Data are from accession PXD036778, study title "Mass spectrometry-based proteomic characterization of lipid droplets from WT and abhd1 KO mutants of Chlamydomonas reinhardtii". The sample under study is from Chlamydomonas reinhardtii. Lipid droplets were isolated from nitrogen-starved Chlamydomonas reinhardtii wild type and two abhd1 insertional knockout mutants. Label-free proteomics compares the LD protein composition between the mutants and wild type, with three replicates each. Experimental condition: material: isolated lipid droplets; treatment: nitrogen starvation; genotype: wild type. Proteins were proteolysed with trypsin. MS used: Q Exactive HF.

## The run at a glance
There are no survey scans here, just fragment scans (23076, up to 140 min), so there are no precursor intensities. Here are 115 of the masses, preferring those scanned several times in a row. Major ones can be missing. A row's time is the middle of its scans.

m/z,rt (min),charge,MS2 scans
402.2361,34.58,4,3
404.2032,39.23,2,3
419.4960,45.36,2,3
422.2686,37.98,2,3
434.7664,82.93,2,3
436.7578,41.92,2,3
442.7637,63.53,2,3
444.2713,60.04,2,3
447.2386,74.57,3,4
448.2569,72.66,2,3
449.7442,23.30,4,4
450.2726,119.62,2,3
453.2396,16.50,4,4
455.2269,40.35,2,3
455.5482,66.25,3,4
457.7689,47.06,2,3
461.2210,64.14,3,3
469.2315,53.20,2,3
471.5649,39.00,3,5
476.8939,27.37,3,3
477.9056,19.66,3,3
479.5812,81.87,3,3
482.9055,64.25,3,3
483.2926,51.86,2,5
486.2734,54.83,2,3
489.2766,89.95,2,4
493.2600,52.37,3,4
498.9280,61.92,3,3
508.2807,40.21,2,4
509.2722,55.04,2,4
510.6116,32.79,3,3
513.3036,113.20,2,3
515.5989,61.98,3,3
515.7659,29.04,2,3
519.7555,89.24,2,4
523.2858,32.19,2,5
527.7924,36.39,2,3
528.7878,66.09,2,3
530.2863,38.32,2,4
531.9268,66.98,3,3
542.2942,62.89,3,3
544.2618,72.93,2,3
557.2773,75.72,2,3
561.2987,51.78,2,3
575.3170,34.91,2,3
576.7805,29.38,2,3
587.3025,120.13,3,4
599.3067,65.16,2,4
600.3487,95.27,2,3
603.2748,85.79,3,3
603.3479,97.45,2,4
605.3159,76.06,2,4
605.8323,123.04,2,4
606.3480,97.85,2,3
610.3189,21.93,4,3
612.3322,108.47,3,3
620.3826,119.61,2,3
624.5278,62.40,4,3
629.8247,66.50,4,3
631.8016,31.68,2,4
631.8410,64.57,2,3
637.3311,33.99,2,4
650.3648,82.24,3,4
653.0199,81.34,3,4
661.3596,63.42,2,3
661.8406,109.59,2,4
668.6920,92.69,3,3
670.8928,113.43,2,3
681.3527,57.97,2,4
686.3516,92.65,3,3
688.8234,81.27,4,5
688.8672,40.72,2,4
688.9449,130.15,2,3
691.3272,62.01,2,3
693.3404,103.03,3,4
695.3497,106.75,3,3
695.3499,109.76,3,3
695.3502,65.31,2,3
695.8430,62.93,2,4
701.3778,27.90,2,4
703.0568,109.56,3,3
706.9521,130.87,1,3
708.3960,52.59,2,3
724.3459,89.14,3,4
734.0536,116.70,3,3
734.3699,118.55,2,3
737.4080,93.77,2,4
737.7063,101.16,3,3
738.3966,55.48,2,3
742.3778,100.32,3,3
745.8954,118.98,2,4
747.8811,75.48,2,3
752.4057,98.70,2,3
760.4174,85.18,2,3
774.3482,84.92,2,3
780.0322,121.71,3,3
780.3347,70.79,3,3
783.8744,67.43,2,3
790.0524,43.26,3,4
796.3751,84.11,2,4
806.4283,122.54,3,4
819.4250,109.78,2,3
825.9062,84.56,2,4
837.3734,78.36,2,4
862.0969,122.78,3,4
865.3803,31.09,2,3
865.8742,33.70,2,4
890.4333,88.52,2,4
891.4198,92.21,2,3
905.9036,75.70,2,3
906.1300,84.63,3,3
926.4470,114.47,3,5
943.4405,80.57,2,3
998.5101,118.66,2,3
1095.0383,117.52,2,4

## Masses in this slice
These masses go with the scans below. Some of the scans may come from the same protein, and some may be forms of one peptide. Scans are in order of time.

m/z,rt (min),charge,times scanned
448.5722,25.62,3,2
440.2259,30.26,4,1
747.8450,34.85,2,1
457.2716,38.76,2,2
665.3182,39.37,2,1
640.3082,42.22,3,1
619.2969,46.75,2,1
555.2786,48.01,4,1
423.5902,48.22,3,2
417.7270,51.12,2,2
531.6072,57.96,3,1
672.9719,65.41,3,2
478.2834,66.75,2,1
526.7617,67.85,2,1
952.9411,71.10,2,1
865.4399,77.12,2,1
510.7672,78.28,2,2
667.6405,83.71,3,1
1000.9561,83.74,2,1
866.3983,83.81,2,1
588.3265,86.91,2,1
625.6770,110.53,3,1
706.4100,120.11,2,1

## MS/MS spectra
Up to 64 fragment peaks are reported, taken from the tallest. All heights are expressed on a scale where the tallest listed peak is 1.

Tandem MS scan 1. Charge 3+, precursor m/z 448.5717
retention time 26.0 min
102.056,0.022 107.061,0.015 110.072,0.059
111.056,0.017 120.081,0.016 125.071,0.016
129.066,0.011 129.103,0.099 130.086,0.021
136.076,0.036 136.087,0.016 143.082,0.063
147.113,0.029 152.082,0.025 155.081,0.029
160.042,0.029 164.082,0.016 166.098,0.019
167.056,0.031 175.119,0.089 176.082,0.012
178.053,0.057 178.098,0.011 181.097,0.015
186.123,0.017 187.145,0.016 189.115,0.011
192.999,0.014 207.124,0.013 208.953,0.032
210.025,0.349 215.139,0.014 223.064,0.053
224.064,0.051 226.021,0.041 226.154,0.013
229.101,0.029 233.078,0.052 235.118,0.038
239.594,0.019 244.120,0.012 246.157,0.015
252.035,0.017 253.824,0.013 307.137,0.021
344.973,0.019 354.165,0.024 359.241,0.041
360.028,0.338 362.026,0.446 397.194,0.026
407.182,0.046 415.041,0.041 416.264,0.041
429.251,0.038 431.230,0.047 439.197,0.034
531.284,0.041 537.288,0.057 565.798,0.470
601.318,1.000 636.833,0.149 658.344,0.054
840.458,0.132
Candidates:
- AAAGSEAVRDQIR (99%)
From: cGMP-dependent protein kinase (CPKG1, Q695H0)
Fragment matches: [(601.318, "y11²⁺"), (565.798, "y10²⁺"), (636.833, "y12²⁺"), (840.458, "y7-NH3"), (175.119, "y1"), (143.082, "b2"), (537.288, "y9²⁺"), (531.284, "y4"), (416.264, "y3"), (429.251, "y7²⁺"), (102.056, "Imm-E"), (186.123, "a3"), (125.071, "b2-H2O"), (129.066, "AG internal")]

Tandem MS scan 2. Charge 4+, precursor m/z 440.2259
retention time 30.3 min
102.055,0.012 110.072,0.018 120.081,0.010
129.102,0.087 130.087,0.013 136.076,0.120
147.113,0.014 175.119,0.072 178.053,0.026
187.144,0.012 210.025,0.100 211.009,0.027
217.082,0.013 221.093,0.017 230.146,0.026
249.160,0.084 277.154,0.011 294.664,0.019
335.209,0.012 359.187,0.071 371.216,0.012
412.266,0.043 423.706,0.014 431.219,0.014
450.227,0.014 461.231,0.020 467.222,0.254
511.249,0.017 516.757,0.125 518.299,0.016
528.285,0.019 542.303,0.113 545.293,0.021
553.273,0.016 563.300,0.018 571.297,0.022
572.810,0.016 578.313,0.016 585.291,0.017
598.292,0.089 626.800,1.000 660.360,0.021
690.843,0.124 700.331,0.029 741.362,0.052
Candidates:
- YITKGYVSEEEAGRR (99%)
From: Protochlorophyllide reductase, chloroplastic (PORA, Q39617)
Fragment matches: [(626.800, "y11²⁺"), (467.222, "y8²⁺"), (516.757, "y9²⁺"), (690.843, "y12²⁺"), (136.076, "Imm-Y"), (598.292, "y10²⁺"), (249.160, "a2"), (175.119, "y1"), (359.187, "y6²⁺"), (741.362, "y13²⁺"), (700.331, "y6-NH3"), (230.146, "y4²⁺"), (571.297, "y5-NH3"), (294.664, "y5²⁺"), (221.093, "GY internal"), (423.706, "y7²⁺"), (130.087, "y3³⁺"), (217.082, "SE internal"), (371.216, "y3-NH3"), (102.055, "Imm-E"), (277.154, "b2")]

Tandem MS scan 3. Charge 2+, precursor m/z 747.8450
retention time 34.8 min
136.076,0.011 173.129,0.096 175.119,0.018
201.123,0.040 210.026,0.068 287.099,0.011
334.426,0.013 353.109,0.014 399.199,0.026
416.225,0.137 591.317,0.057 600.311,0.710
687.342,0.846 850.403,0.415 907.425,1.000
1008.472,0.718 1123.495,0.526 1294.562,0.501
Candidates:
- SLGNDTGYSPSPSGR (99%)
From: Uncharacterized protein (CHLRE_16g668350v5, A8ISL9)
Fragment matches: [(907.425, "y9"), (687.342, "y7"), (1008.472, "y10"), (600.311, "y6"), (1123.495, "y11"), (1294.562, "y13"), (850.403, "y8"), (416.225, "y4"), (173.129, "a2"), (201.123, "b2"), (399.199, "y4-NH3"), (175.119, "y1"), (136.076, "Imm-Y"), (287.099, "GND internal")]

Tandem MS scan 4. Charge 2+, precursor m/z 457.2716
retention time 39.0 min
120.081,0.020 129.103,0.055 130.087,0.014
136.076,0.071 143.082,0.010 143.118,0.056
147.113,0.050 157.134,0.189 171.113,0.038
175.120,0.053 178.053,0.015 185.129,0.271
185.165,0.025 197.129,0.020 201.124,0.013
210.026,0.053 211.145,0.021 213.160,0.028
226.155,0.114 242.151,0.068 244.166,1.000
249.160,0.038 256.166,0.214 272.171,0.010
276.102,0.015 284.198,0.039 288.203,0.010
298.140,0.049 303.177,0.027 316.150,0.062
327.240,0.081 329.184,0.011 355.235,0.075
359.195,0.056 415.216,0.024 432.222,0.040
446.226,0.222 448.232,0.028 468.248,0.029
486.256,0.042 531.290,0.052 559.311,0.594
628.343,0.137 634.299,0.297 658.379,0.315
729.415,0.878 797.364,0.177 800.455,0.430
Candidates:
- LAAVISDPK (99%)
From: Protochlorophyllide reductase, chloroplastic (PORA, Q39617)
Fragment matches: [(244.166, "y2"), (729.415, "y7"), (559.311, "y5"), (800.455, "y8"), (658.379, "y6"), (185.129, "b2"), (446.226, "y4"), (256.166, "b3"), (157.134, "a2"), (226.155, "y2-H2O"), (327.240, "a4"), (355.235, "b4"), (242.151, "AAV internal"), (316.150, "ISD internal"), (359.195, "y3"), (143.118, "AV-CO internal"), (129.103, "y1-H2O"), (147.113, "y1"), (298.140, "ISD-H2O internal"), (284.198, "AVI internal"), (171.113, "AV internal"), (213.160, "VI internal"), (185.165, "VI-CO internal"), (130.087, "y1-NH3"), (201.124, "IS internal"), (143.082, "AA internal")]

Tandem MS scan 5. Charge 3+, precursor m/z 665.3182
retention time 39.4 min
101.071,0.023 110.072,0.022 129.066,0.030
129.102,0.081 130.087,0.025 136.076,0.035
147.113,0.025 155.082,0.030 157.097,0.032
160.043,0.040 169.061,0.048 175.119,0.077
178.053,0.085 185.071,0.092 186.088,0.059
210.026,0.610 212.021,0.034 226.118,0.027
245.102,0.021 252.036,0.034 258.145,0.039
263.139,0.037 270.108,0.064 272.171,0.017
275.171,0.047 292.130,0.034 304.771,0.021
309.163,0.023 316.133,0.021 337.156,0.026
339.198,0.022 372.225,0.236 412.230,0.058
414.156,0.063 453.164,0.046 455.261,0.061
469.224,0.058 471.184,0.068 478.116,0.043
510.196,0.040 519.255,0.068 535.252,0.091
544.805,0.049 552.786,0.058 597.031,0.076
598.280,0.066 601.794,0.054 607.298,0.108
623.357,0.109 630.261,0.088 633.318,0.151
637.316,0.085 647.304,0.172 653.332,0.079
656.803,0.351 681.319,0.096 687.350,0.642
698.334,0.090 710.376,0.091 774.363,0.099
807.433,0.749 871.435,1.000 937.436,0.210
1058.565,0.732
Candidates:
- GQPGDGSGPLQQPSPAM[Oxidation]PGAK at M+1 (80%)
- other (20%)
From: cGMP-dependent protein kinase (CPKG1, Q695H0), if the peptide is right
Fragment matches: [(871.435, "y9"), (807.433, "y9-CH4SO"), (687.350, "y7"), (372.225, "y4"), (129.102, "y1-H2O"), (471.184, "PGDGSG internal"), (519.255, "y5"), (270.108, "PGD internal"), (455.261, "y5-CH4SO"), (186.088, "b2"), (169.061, "b2-NH3"), (275.171, "y3"), (258.145, "y3-NH3"), (226.118, "PGA internal"), (130.087, "y1-NH3"), (147.113, "y1"), (101.071, "Imm-Q"), (316.133, "PAM[Oxidation] internal")]

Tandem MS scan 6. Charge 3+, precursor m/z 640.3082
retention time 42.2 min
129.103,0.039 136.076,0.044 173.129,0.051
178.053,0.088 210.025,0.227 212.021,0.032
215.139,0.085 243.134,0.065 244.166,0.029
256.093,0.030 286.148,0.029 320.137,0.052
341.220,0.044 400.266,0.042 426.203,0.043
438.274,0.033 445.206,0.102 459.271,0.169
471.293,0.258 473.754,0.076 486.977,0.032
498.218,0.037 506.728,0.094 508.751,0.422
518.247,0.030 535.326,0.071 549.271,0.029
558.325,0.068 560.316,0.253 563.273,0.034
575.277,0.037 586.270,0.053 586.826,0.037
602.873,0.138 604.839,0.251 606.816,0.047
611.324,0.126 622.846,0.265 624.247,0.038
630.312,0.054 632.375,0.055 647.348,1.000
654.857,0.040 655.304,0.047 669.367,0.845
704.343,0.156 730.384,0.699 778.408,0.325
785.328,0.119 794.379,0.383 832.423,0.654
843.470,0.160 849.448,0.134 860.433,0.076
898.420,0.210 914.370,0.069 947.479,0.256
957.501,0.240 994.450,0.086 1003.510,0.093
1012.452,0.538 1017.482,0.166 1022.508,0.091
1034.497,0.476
Candidates:
- VGQM[Oxidation]DHTINIM[Oxidation]STGVQR (90%)
From: Uncharacterized protein (CHLRE_16g668350v5, A8ISL9)
Fragment matches: [(647.348, "y6"), (730.384, "y7-CH4SO"), (1012.452, "b9"), (794.379, "y7"), (560.316, "y5"), (898.420, "b8"), (459.271, "y4"), (843.470, "y8-CH4SO"), (785.328, "b7"), (506.728, "b9²⁺"), (1003.510, "y9-H2O"), (994.450, "b9-H2O"), (630.312, "y6-NH3"), (341.220, "INI internal"), (129.103, "a2"), (498.218, "b9-NH3²⁺"), (563.273, "b10²⁺"), (286.148, "y2-NH3")]

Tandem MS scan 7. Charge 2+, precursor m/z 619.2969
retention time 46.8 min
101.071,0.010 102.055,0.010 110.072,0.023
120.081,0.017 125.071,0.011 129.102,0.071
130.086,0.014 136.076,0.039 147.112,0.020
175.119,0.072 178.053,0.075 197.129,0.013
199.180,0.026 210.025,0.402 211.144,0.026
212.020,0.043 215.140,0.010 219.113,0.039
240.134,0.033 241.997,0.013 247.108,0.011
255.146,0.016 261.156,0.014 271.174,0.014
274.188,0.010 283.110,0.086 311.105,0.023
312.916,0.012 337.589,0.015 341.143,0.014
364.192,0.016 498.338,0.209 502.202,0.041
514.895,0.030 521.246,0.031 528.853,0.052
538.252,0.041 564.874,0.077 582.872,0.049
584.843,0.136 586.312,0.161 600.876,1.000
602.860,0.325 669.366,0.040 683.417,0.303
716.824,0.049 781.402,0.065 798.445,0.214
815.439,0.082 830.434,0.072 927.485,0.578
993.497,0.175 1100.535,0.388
Candidates:
- M[Oxidation]YEDGQPLIR (99%)
From: cGMP-dependent protein kinase (CPKG1, Q695H0)
Fragment matches: [(927.485, "y8"), (683.417, "y6"), (798.445, "y7"), (498.338, "y4"), (283.110, "a2"), (175.119, "y1"), (136.076, "Imm-Y"), (311.105, "b2"), (271.174, "y2-NH3"), (247.108, "b2-CH4SO"), (102.055, "Imm-E"), (101.071, "Imm-Q")]

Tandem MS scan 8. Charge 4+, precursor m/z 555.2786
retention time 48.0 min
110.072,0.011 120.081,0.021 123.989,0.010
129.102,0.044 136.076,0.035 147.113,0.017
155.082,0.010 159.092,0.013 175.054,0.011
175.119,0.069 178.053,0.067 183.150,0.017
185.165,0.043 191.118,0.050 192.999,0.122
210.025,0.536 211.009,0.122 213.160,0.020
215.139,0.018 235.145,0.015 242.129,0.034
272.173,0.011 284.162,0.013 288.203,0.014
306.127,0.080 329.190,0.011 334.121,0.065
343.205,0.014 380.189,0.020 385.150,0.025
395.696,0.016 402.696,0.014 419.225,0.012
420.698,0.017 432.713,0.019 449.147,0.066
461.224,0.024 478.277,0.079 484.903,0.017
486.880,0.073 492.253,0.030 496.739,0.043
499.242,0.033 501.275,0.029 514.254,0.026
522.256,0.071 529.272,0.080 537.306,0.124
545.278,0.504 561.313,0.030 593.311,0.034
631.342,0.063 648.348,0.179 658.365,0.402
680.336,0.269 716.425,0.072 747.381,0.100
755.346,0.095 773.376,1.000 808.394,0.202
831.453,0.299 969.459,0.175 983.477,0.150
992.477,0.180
Candidates:
- RESGVEDPLLEAGSESGGGSKR at M+1 (90%)
From: EamA domain-containing protein (CHLRE_16g689423v5, A0A2K3CW80)
Fragment matches: [(992.477, "y11"), (648.348, "y7"), (983.477, "b9"), (529.272, "b5"), (175.119, "y1"), (496.739, "y11²⁺"), (561.313, "y6"), (501.275, "a5"), (461.224, "y10²⁺"), (380.189, "y8-H2O²⁺"), (432.713, "y9²⁺")]

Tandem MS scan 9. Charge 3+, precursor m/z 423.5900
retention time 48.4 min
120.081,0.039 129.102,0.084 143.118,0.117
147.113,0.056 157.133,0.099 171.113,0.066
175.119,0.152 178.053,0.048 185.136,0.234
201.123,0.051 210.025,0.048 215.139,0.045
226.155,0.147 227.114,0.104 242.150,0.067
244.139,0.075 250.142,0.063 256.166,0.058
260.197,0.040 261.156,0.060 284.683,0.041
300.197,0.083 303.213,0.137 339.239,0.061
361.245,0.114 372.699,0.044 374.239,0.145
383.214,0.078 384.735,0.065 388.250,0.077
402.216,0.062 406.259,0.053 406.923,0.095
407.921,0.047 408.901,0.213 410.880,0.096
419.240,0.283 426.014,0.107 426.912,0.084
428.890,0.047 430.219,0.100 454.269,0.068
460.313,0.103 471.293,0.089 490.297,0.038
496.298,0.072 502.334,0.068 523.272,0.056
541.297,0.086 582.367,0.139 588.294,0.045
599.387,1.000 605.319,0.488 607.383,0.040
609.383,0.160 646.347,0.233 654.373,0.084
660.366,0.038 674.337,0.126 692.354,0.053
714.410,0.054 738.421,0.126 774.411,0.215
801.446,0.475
Compared with scan 4, this peptide measures about 355.22 Da heavier. The peaks in common include that scan's b3 and y1. Shifted by that mass: scan 4's y2 to 599.387 (y5 here), y3 to 714.410 (y6 here), y4 to 801.446 (y7 here).
Candidates:
- LAAVISDPKLNK (99%)
From: Protochlorophyllide reductase, chloroplastic (PORA, Q39617)
Fragment matches: [(599.387, "y5"), (801.446, "y7"), (374.239, "y3"), (157.133, "a2"), (129.102, "y1-H2O"), (300.197, "y5²⁺"), (496.298, "b10-NH3²⁺"), (454.269, "DPKL internal"), (502.334, "y4"), (242.150, "AAV internal"), (339.239, "PKL internal"), (261.156, "y2"), (256.166, "b3"), (147.113, "y1"), (714.410, "y6")]

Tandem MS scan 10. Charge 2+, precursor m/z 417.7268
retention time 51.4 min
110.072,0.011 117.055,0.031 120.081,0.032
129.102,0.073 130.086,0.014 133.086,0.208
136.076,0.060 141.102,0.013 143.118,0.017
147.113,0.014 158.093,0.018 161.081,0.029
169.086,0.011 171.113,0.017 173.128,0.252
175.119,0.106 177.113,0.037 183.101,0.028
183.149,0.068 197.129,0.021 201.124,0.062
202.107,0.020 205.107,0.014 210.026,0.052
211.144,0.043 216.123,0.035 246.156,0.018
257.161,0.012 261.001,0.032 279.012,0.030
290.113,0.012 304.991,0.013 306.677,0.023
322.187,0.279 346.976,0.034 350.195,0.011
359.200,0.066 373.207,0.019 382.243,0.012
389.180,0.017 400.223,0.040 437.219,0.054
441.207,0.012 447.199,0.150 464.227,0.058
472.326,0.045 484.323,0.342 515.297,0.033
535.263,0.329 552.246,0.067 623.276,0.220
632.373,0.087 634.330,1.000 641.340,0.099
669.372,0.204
Candidates:
- SIVAW[Dioxidation]AR (90%)
From: Uncharacterized protein (CHLRE_02g073600v5, A8I9S4)
Fragment matches: [(634.330, "y5"), (535.263, "y4"), (173.128, "a2"), (447.199, "y3-NH3"), (175.119, "y1"), (201.124, "b2"), (464.227, "y3"), (246.156, "y2"), (158.093, "y1-NH3"), (171.113, "VA internal"), (389.180, "VAW[Dioxidation] internal"), (143.118, "VA-CO internal"), (290.113, "AW[Dioxidation] internal")]

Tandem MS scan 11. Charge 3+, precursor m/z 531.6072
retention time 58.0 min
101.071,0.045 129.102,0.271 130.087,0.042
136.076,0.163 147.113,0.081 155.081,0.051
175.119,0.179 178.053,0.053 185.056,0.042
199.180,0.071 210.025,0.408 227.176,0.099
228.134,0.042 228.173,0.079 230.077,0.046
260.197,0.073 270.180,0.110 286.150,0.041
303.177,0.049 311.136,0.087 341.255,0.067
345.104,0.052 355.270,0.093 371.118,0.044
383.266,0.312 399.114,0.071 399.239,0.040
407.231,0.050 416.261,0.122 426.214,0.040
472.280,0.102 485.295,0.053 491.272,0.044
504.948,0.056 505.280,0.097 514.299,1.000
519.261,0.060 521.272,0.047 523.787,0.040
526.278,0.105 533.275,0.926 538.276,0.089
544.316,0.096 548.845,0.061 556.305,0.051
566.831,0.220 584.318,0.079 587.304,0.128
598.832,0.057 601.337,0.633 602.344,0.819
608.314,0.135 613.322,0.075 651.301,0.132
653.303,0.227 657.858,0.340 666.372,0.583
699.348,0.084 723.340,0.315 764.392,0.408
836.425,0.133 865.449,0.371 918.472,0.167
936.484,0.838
Candidates:
- DNDALKATYGQLQR (99%)
From: Protein kinase domain-containing protein (CHLRE_09g393650v5, A0A2K3DDD0)
Fragment matches: [(936.484, "y8"), (601.337, "y5"), (764.392, "y6"), (865.449, "y7"), (175.119, "y1"), (918.472, "y8-H2O"), (136.076, "Imm-Y"), (416.261, "y3"), (544.316, "y4"), (584.318, "y5-NH3"), (399.114, "b4-NH3"), (345.104, "b3"), (303.177, "y2"), (230.077, "b2"), (101.071, "Imm-Q"), (286.150, "y2-NH3"), (523.787, "y9-H2O²⁺"), (399.239, "y3-NH3")]

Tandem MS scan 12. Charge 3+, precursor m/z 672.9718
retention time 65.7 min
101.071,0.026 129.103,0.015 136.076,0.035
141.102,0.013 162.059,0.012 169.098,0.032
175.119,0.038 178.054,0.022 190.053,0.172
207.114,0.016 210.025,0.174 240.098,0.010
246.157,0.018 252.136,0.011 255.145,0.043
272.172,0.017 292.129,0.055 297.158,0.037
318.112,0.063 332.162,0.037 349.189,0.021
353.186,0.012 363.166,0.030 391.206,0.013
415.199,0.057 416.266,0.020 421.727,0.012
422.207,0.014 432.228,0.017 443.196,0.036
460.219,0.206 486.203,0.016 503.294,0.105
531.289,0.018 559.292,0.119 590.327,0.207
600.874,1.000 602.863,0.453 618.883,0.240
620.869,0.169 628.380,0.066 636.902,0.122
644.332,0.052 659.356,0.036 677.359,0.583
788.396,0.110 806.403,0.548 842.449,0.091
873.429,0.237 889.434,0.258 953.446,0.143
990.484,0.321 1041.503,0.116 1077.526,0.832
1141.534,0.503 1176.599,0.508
Candidates:
- [Acetyl]-M[Oxidation]QPAYQVSTM[Oxidation]ESSSGLAR (99%)
From: Uncharacterized protein (CHLRE_02g073600v5, A8I9S4)
Fragment matches: [(1077.526, "y11-CH4SO"), (677.359, "y7"), (806.403, "y8"), (990.484, "y10-CH4SO"), (889.434, "y9-CH4SO"), (590.327, "y6"), (460.219, "QPAY internal"), (190.053, "b1"), (953.446, "y9"), (559.292, "PAYQV internal"), (788.396, "y8-H2O"), (503.294, "y5"), (318.112, "b2"), (175.119, "y1"), (297.158, "QPA internal"), (332.162, "PAY internal"), (659.356, "y7-H2O"), (136.076, "Imm-Y"), (363.166, "AYQ internal"), (101.071, "Imm-Q"), (416.266, "y4"), (246.157, "y2"), (486.203, "b4"), (422.207, "b4-CH4SO"), (162.059, "a1")]

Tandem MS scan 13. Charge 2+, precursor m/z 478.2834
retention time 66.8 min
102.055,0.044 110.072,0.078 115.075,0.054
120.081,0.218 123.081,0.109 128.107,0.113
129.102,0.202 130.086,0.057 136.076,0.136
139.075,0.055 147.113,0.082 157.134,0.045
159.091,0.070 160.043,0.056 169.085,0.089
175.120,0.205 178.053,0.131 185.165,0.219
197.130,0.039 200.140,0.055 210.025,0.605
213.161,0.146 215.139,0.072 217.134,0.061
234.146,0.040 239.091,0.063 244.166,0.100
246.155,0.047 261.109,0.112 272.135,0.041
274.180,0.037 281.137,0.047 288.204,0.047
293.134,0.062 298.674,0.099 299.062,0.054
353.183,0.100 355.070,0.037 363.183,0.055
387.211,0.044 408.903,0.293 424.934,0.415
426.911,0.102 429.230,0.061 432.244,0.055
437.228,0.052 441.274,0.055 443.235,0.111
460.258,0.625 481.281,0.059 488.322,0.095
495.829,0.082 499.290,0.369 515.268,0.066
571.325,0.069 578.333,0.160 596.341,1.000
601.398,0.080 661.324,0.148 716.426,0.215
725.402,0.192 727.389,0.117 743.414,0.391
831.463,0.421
Candidates:
- LVFPPGTPK (98%)
From: Protein kinase domain-containing protein (CHLRE_09g393650v5, A0A2K3DDD0)
Fragment matches: [(596.341, "y6"), (743.414, "y7"), (499.290, "y5"), (185.165, "a2"), (120.081, "Imm-F"), (129.102, "y1-H2O"), (725.402, "y7-H2O"), (578.333, "y6-H2O"), (213.161, "b2"), (353.183, "PPGT internal"), (244.166, "y2"), (298.674, "y6²⁺"), (147.113, "y1"), (481.281, "y5-H2O"), (130.086, "y1-NH3")]

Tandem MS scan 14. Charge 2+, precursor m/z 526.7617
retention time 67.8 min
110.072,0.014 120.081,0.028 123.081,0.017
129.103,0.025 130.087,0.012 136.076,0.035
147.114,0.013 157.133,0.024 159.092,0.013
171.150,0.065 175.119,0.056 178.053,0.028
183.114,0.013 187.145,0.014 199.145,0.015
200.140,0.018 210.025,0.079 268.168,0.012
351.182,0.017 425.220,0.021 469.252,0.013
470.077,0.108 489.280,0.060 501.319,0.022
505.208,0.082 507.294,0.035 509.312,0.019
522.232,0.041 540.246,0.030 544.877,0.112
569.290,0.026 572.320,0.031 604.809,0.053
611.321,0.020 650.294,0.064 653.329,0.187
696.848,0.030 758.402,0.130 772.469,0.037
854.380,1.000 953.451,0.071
Candidates:
- VVGFQW[Dioxidation]ER (90%)
From: Mitochondrial putative NADH:ubiquinone oxidoreductase 6.5 kDa subunit (CHLRE_05g244901v5, Q6QIV8)
Fragment matches: [(854.380, "y6"), (505.208, "y3-NH3"), (953.451, "y7"), (171.150, "a2"), (650.294, "y4"), (175.119, "y1"), (522.232, "y3"), (120.081, "Imm-F"), (199.145, "b2"), (159.092, "Imm-W")]

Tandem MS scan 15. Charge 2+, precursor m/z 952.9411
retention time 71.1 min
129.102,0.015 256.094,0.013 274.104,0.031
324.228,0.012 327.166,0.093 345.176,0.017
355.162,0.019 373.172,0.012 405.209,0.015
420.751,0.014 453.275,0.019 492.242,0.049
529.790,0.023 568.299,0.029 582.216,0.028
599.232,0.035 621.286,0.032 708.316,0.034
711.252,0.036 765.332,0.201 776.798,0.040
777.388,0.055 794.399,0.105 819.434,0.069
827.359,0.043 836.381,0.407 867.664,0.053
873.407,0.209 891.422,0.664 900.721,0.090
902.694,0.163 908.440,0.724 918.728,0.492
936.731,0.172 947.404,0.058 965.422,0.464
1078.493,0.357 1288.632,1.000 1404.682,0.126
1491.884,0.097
Candidates:
- ESGVEDPLLEAGSESGGGSK (99%)
From: EamA domain-containing protein (CHLRE_16g689423v5, A0A2K3CW80)
Fragment matches: [(1288.632, "y14"), (965.422, "y11"), (836.381, "y10"), (1078.493, "y12"), (765.332, "y9"), (947.404, "y11-H2O"), (492.242, "y6"), (599.232, "b6-H2O"), (708.316, "y8"), (621.286, "y7"), (274.104, "b3"), (355.162, "b4-H2O"), (453.275, "PLLE internal"), (345.176, "a4"), (405.209, "y5"), (129.102, "y1-H2O"), (256.094, "b3-H2O"), (373.172, "b4"), (324.228, "PLL internal")]

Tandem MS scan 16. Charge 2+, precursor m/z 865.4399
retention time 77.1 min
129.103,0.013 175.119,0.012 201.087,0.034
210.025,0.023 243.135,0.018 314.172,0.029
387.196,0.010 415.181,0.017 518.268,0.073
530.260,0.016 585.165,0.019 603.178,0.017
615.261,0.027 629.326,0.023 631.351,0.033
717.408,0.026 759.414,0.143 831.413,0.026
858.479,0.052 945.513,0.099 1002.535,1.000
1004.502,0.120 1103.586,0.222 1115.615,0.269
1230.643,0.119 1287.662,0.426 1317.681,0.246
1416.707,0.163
Candidates:
- AELEGDIGSVQIGSQAR (99%)
From: Uncharacterized protein (CHLRE_07g314650v5, A8I670)
Fragment matches: [(1002.535, "y10"), (1287.662, "y13"), (1115.615, "y11"), (1416.707, "y14"), (759.414, "y7"), (1230.643, "y12"), (945.513, "y9"), (518.268, "y5"), (858.479, "y8"), (201.087, "b2"), (631.351, "y6"), (314.172, "b3"), (615.261, "b6"), (243.135, "EL internal"), (415.181, "LEGD internal"), (175.119, "y1")]

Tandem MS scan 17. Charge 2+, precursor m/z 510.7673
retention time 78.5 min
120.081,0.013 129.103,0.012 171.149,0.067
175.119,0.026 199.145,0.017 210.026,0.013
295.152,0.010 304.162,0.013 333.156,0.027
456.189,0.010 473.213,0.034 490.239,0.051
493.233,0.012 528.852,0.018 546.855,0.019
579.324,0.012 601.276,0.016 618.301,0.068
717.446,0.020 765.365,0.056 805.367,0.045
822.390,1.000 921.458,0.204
Against scan 14, the neutral mass is about 31.99 Da lighter. Recurring here: that scan's b2 and y1. Shifted by that mass: that scan's y3 to 490.239, y4 to 618.301, y6 to 822.390, y7 to 921.458.
Candidates:
- VVGFQWER (99%)
From: Mitochondrial putative NADH:ubiquinone oxidoreductase 6.5 kDa subunit (CHLRE_05g244901v5, Q6QIV8)
Fragment matches: [(822.390, "y6"), (921.458, "y7"), (618.301, "y4"), (171.149, "a2"), (765.365, "y5"), (490.239, "y3"), (805.367, "y6-NH3"), (473.213, "y3-NH3"), (333.156, "GFQ internal"), (175.119, "y1"), (199.145, "b2"), (601.276, "y4-NH3"), (304.162, "y2"), (120.081, "Imm-F")]

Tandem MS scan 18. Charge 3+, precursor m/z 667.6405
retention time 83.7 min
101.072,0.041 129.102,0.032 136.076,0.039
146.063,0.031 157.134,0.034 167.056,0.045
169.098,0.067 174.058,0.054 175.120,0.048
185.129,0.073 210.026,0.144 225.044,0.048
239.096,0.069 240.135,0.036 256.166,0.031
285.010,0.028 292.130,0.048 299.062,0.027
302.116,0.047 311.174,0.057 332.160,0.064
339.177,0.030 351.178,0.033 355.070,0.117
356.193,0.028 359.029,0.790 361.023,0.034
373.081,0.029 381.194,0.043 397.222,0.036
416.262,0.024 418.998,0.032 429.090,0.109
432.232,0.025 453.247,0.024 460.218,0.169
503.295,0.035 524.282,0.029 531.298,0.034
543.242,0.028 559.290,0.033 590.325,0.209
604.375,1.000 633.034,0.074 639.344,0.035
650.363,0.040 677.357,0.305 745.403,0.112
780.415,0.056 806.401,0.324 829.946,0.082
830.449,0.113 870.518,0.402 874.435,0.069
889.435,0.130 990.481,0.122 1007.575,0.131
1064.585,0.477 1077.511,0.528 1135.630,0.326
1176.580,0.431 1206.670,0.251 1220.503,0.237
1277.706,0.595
Compared with scan 12, the neutral mass is about 15.99 Da lighter. The peaks in common include that scan's y1, y4, y5, y6, y7 and y8. Shifted by that mass: scan 12's b1 to 174.058, b2 to 302.116.
Candidates:
- [Acetyl]-MQPAYQVSTM[Oxidation]ESSSGLAR (90%)
From: Uncharacterized protein (CHLRE_02g073600v5, A8I9S4)
Fragment matches: [(1077.511, "y11-CH4SO"), (1176.580, "y12-CH4SO"), (806.401, "y8"), (677.357, "y7"), (590.325, "y6"), (889.435, "y9-CH4SO"), (990.481, "y10-CH4SO"), (174.058, "b1"), (175.120, "y1"), (302.116, "b2"), (101.072, "Imm-Q"), (136.076, "Imm-Y"), (503.295, "y5"), (146.063, "a1"), (416.262, "y4")]
Likely interfering peptide: LAASPAAAAAAAGHGAVVQLQR/3 at m/z 667.70, with b2 185.129, b3 256.166, y8 870.518, y9 1007.575, y11 1135.630, y12 1206.670, y13 1277.706

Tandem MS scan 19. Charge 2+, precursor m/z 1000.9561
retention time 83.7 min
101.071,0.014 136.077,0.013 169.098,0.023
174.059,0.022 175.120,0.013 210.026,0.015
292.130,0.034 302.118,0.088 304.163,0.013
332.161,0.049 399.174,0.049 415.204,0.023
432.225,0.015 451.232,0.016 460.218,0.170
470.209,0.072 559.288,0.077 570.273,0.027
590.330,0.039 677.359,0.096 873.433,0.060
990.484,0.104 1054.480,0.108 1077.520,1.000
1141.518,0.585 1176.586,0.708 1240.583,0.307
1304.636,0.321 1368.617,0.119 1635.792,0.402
The same neutral mass as scan 18, in a different charge state and at about the same time. Shared peaks include scan 18's b1, b2, y1, y6 and y7.
Candidates:
- [Acetyl]-MQPAYQVSTM[Oxidation]ESSSGLAR (99%)
From: Uncharacterized protein (CHLRE_02g073600v5, A8I9S4)
Fragment matches: [(1077.520, "y11-CH4SO"), (1176.586, "y12-CH4SO"), (1141.518, "y11"), (1635.792, "y16-CH4SO"), (1240.583, "y12"), (460.218, "QPAY internal"), (1054.480, "y10"), (990.484, "y10-CH4SO"), (677.359, "y7"), (302.118, "b2"), (559.288, "PAYQV internal"), (470.209, "b4"), (332.161, "PAY internal"), (399.174, "b3"), (590.330, "y6"), (174.059, "b1"), (101.071, "Imm-Q"), (136.077, "Imm-Y"), (175.120, "y1")]

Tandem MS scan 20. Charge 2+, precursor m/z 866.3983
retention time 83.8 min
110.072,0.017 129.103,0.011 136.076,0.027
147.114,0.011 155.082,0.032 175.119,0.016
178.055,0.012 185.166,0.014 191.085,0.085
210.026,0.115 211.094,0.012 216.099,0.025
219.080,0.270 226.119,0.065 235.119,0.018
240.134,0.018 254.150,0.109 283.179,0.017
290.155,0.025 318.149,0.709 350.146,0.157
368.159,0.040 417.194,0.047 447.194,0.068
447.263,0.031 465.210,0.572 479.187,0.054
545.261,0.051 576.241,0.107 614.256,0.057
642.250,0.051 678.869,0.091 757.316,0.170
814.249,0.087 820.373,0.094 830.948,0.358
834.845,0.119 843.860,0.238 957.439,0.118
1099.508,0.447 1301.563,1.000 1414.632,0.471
Candidates:
- M[Oxidation]AVLSDTLQYEPDHP (99%)
From: Uncharacterized protein (CHLRE_01g045100v5, A8HMY3)
Fragment matches: [(1301.563, "y11"), (318.149, "b3"), (465.210, "y4"), (1099.508, "y9"), (219.080, "b2"), (757.316, "y6"), (350.146, "y3-H2O"), (254.150, "b3-CH4SO"), (576.241, "y5-H2O"), (191.085, "a2"), (447.194, "y4-H2O"), (479.187, "EPDH internal"), (368.159, "y3"), (155.082, "b2-CH4SO"), (136.076, "Imm-Y"), (290.155, "a3"), (235.119, "y2-H2O"), (110.072, "Imm-H")]

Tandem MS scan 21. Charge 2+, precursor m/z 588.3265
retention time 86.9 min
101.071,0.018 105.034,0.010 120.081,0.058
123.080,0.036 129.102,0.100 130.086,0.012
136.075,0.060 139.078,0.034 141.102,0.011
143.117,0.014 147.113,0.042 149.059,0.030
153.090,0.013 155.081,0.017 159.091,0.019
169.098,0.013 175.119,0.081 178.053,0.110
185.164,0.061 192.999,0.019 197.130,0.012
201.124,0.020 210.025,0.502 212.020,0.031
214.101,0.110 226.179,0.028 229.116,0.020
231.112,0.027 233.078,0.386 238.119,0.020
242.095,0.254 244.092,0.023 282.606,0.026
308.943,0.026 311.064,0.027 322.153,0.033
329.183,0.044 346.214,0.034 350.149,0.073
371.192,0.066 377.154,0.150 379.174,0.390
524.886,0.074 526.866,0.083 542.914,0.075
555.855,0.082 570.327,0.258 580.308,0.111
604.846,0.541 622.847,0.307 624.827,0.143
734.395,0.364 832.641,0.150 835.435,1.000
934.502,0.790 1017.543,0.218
Candidates: unassigned

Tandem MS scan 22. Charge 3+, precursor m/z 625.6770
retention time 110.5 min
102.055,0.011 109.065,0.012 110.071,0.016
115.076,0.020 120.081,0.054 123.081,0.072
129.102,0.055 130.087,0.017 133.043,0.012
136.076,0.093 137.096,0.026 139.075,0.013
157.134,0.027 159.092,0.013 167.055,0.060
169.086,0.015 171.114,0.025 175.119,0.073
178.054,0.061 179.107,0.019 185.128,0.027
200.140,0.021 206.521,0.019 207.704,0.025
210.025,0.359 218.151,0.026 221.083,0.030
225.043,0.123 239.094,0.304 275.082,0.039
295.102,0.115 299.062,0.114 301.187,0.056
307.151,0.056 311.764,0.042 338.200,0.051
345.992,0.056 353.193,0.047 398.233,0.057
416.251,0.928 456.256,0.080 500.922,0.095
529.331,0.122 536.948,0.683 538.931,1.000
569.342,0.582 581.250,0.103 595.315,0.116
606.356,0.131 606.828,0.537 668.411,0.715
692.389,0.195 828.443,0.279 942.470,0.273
Candidates:
- RLDALVC[Carbamidomethyl]NAAVYLPTAK (99%)
From: Protochlorophyllide reductase, chloroplastic (PORA, Q39617)
Fragment matches: [(416.251, "y4"), (668.411, "b6"), (569.342, "b5"), (828.443, "b7"), (942.470, "b8"), (692.389, "y6"), (529.331, "y5"), (595.315, "y11-H2O²⁺"), (136.076, "Imm-Y"), (456.256, "b4"), (398.233, "y4-H2O"), (301.187, "y3-H2O"), (129.102, "y1-H2O"), (275.082, "C[Carbamidomethyl]N internal"), (185.128, "AL internal"), (157.134, "AL-CO internal"), (218.151, "y2"), (171.114, "AV internal"), (200.140, "y2-H2O"), (130.087, "y1-NH3"), (133.043, "Imm-C(cam)")]

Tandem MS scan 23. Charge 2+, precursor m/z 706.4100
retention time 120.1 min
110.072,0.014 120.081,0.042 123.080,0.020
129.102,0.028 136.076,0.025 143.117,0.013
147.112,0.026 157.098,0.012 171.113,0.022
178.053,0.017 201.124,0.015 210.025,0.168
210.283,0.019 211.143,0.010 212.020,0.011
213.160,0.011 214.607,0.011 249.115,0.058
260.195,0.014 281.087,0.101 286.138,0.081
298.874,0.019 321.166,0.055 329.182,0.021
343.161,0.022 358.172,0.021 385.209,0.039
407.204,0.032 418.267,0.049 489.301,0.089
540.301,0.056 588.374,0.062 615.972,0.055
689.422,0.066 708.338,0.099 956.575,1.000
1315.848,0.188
Candidates:
- VGIDAPSALVASALK (99%)
From: Uncharacterized protein (CHLRE_16g668350v5, A8ISL9)
Fragment matches: [(956.575, "y10"), (489.301, "y5"), (286.138, "GID internal"), (588.374, "y6"), (418.267, "y4"), (385.209, "b4"), (129.102, "a2"), (147.112, "y1"), (171.113, "GI internal"), (329.182, "VASA internal"), (260.195, "y2"), (143.117, "GI-CO internal"), (157.098, "b2"), (213.160, "LV internal")]

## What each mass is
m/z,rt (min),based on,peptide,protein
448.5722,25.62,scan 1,AAAGSEAVRDQIR,CPKG1
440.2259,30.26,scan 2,YITKGYVSEEEAGRR,PORA
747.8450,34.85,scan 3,SLGNDTGYSPSPSGR,Uncharacterized protein (A8ISL9)
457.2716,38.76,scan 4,LAAVISDPK,PORA
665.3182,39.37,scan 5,GQPGDGSGPLQQPSPAM[Oxidation]PGAK at M+1 (uncertain),"CPKG1, if the peptide is right"
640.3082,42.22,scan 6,VGQM[Oxidation]DHTINIM[Oxidation]STGVQR,Uncharacterized protein (A8ISL9)
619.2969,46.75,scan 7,M[Oxidation]YEDGQPLIR,CPKG1
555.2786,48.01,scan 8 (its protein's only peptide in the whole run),RESGVEDPLLEAGSESGGGSKR at M+1,EamA domain-containing protein (A0A2K3CW80) (rests on one peptide)
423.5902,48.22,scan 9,LAAVISDPKLNK,PORA
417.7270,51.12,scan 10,SIVAW[Dioxidation]AR,Uncharacterized protein (A8I9S4)
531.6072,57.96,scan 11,DNDALKATYGQLQR,Protein kinase domain-containing protein (A0A2K3DDD0)
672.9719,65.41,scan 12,[Acetyl]-M[Oxidation]QPAYQVSTM[Oxidation]ESSSGLAR,Uncharacterized protein (A8I9S4)
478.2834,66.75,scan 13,LVFPPGTPK,Protein kinase domain-containing protein (A0A2K3DDD0)
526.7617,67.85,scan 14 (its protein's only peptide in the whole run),VVGFQW[Dioxidation]ER,Mitochondrial putative NADH:ubiquinone oxidoreductase 6.5 kDa subunit (Q6QIV8) (rests on one peptide)
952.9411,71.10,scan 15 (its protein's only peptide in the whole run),ESGVEDPLLEAGSESGGGSK,EamA domain-containing protein (A0A2K3CW80) (rests on one peptide)
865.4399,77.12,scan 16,AELEGDIGSVQIGSQAR,Uncharacterized protein (A8I670)
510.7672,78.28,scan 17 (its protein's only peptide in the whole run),VVGFQWER,Mitochondrial putative NADH:ubiquinone oxidoreductase 6.5 kDa subunit (Q6QIV8) (rests on one peptide)
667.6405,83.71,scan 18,[Acetyl]-MQPAYQVSTM[Oxidation]ESSSGLAR,Uncharacterized protein (A8I9S4)
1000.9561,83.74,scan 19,[Acetyl]-MQPAYQVSTM[Oxidation]ESSSGLAR,Uncharacterized protein (A8I9S4)
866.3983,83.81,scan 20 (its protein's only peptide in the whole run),M[Oxidation]AVLSDTLQYEPDHP,Uncharacterized protein (A8HMY3) (rests on one peptide)
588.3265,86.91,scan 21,unknown,-
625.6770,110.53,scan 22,RLDALVC[Carbamidomethyl]NAAVYLPTAK,PORA
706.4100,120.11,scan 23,VGIDAPSALVASALK,Uncharacterized protein (A8ISL9)

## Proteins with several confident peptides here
- Scans 1 and 7: 2 peptides of cGMP-dependent protein kinase (CPKG1, Q695H0). These scans cover residues 94-106 and 322-331 of its 1027 residues. Scan 5 may belong here too.
- Scans 2, 4, 9 and 22: 4 peptides of Protochlorophyllide reductase, chloroplastic (PORA, Q39617). These scans cover residues 163-179 and 328-354 of its 397 residues.
- Scans 3, 6 and 23: 3 peptides of Uncharacterized protein (CHLRE_16g668350v5, A8ISL9). These scans cover residues 24-53 and 202-218 of its 371 residues.
- Scans 8 and 15: 2 peptides of EamA domain-containing protein (CHLRE_16g689423v5, A0A2K3CW80). These scans cover residues 75-96 of its 329 residues.
- Scans 10, 12, 18 and 19: 2 peptides of Uncharacterized protein (CHLRE_02g073600v5, A8I9S4). These scans cover residues 1-18 and 59-65 of its 72 residues.
- Scans 11 and 13: 2 peptides of Protein kinase domain-containing protein (CHLRE_09g393650v5, A0A2K3DDD0). These scans cover residues 254-267 and 845-853 of its 894 residues.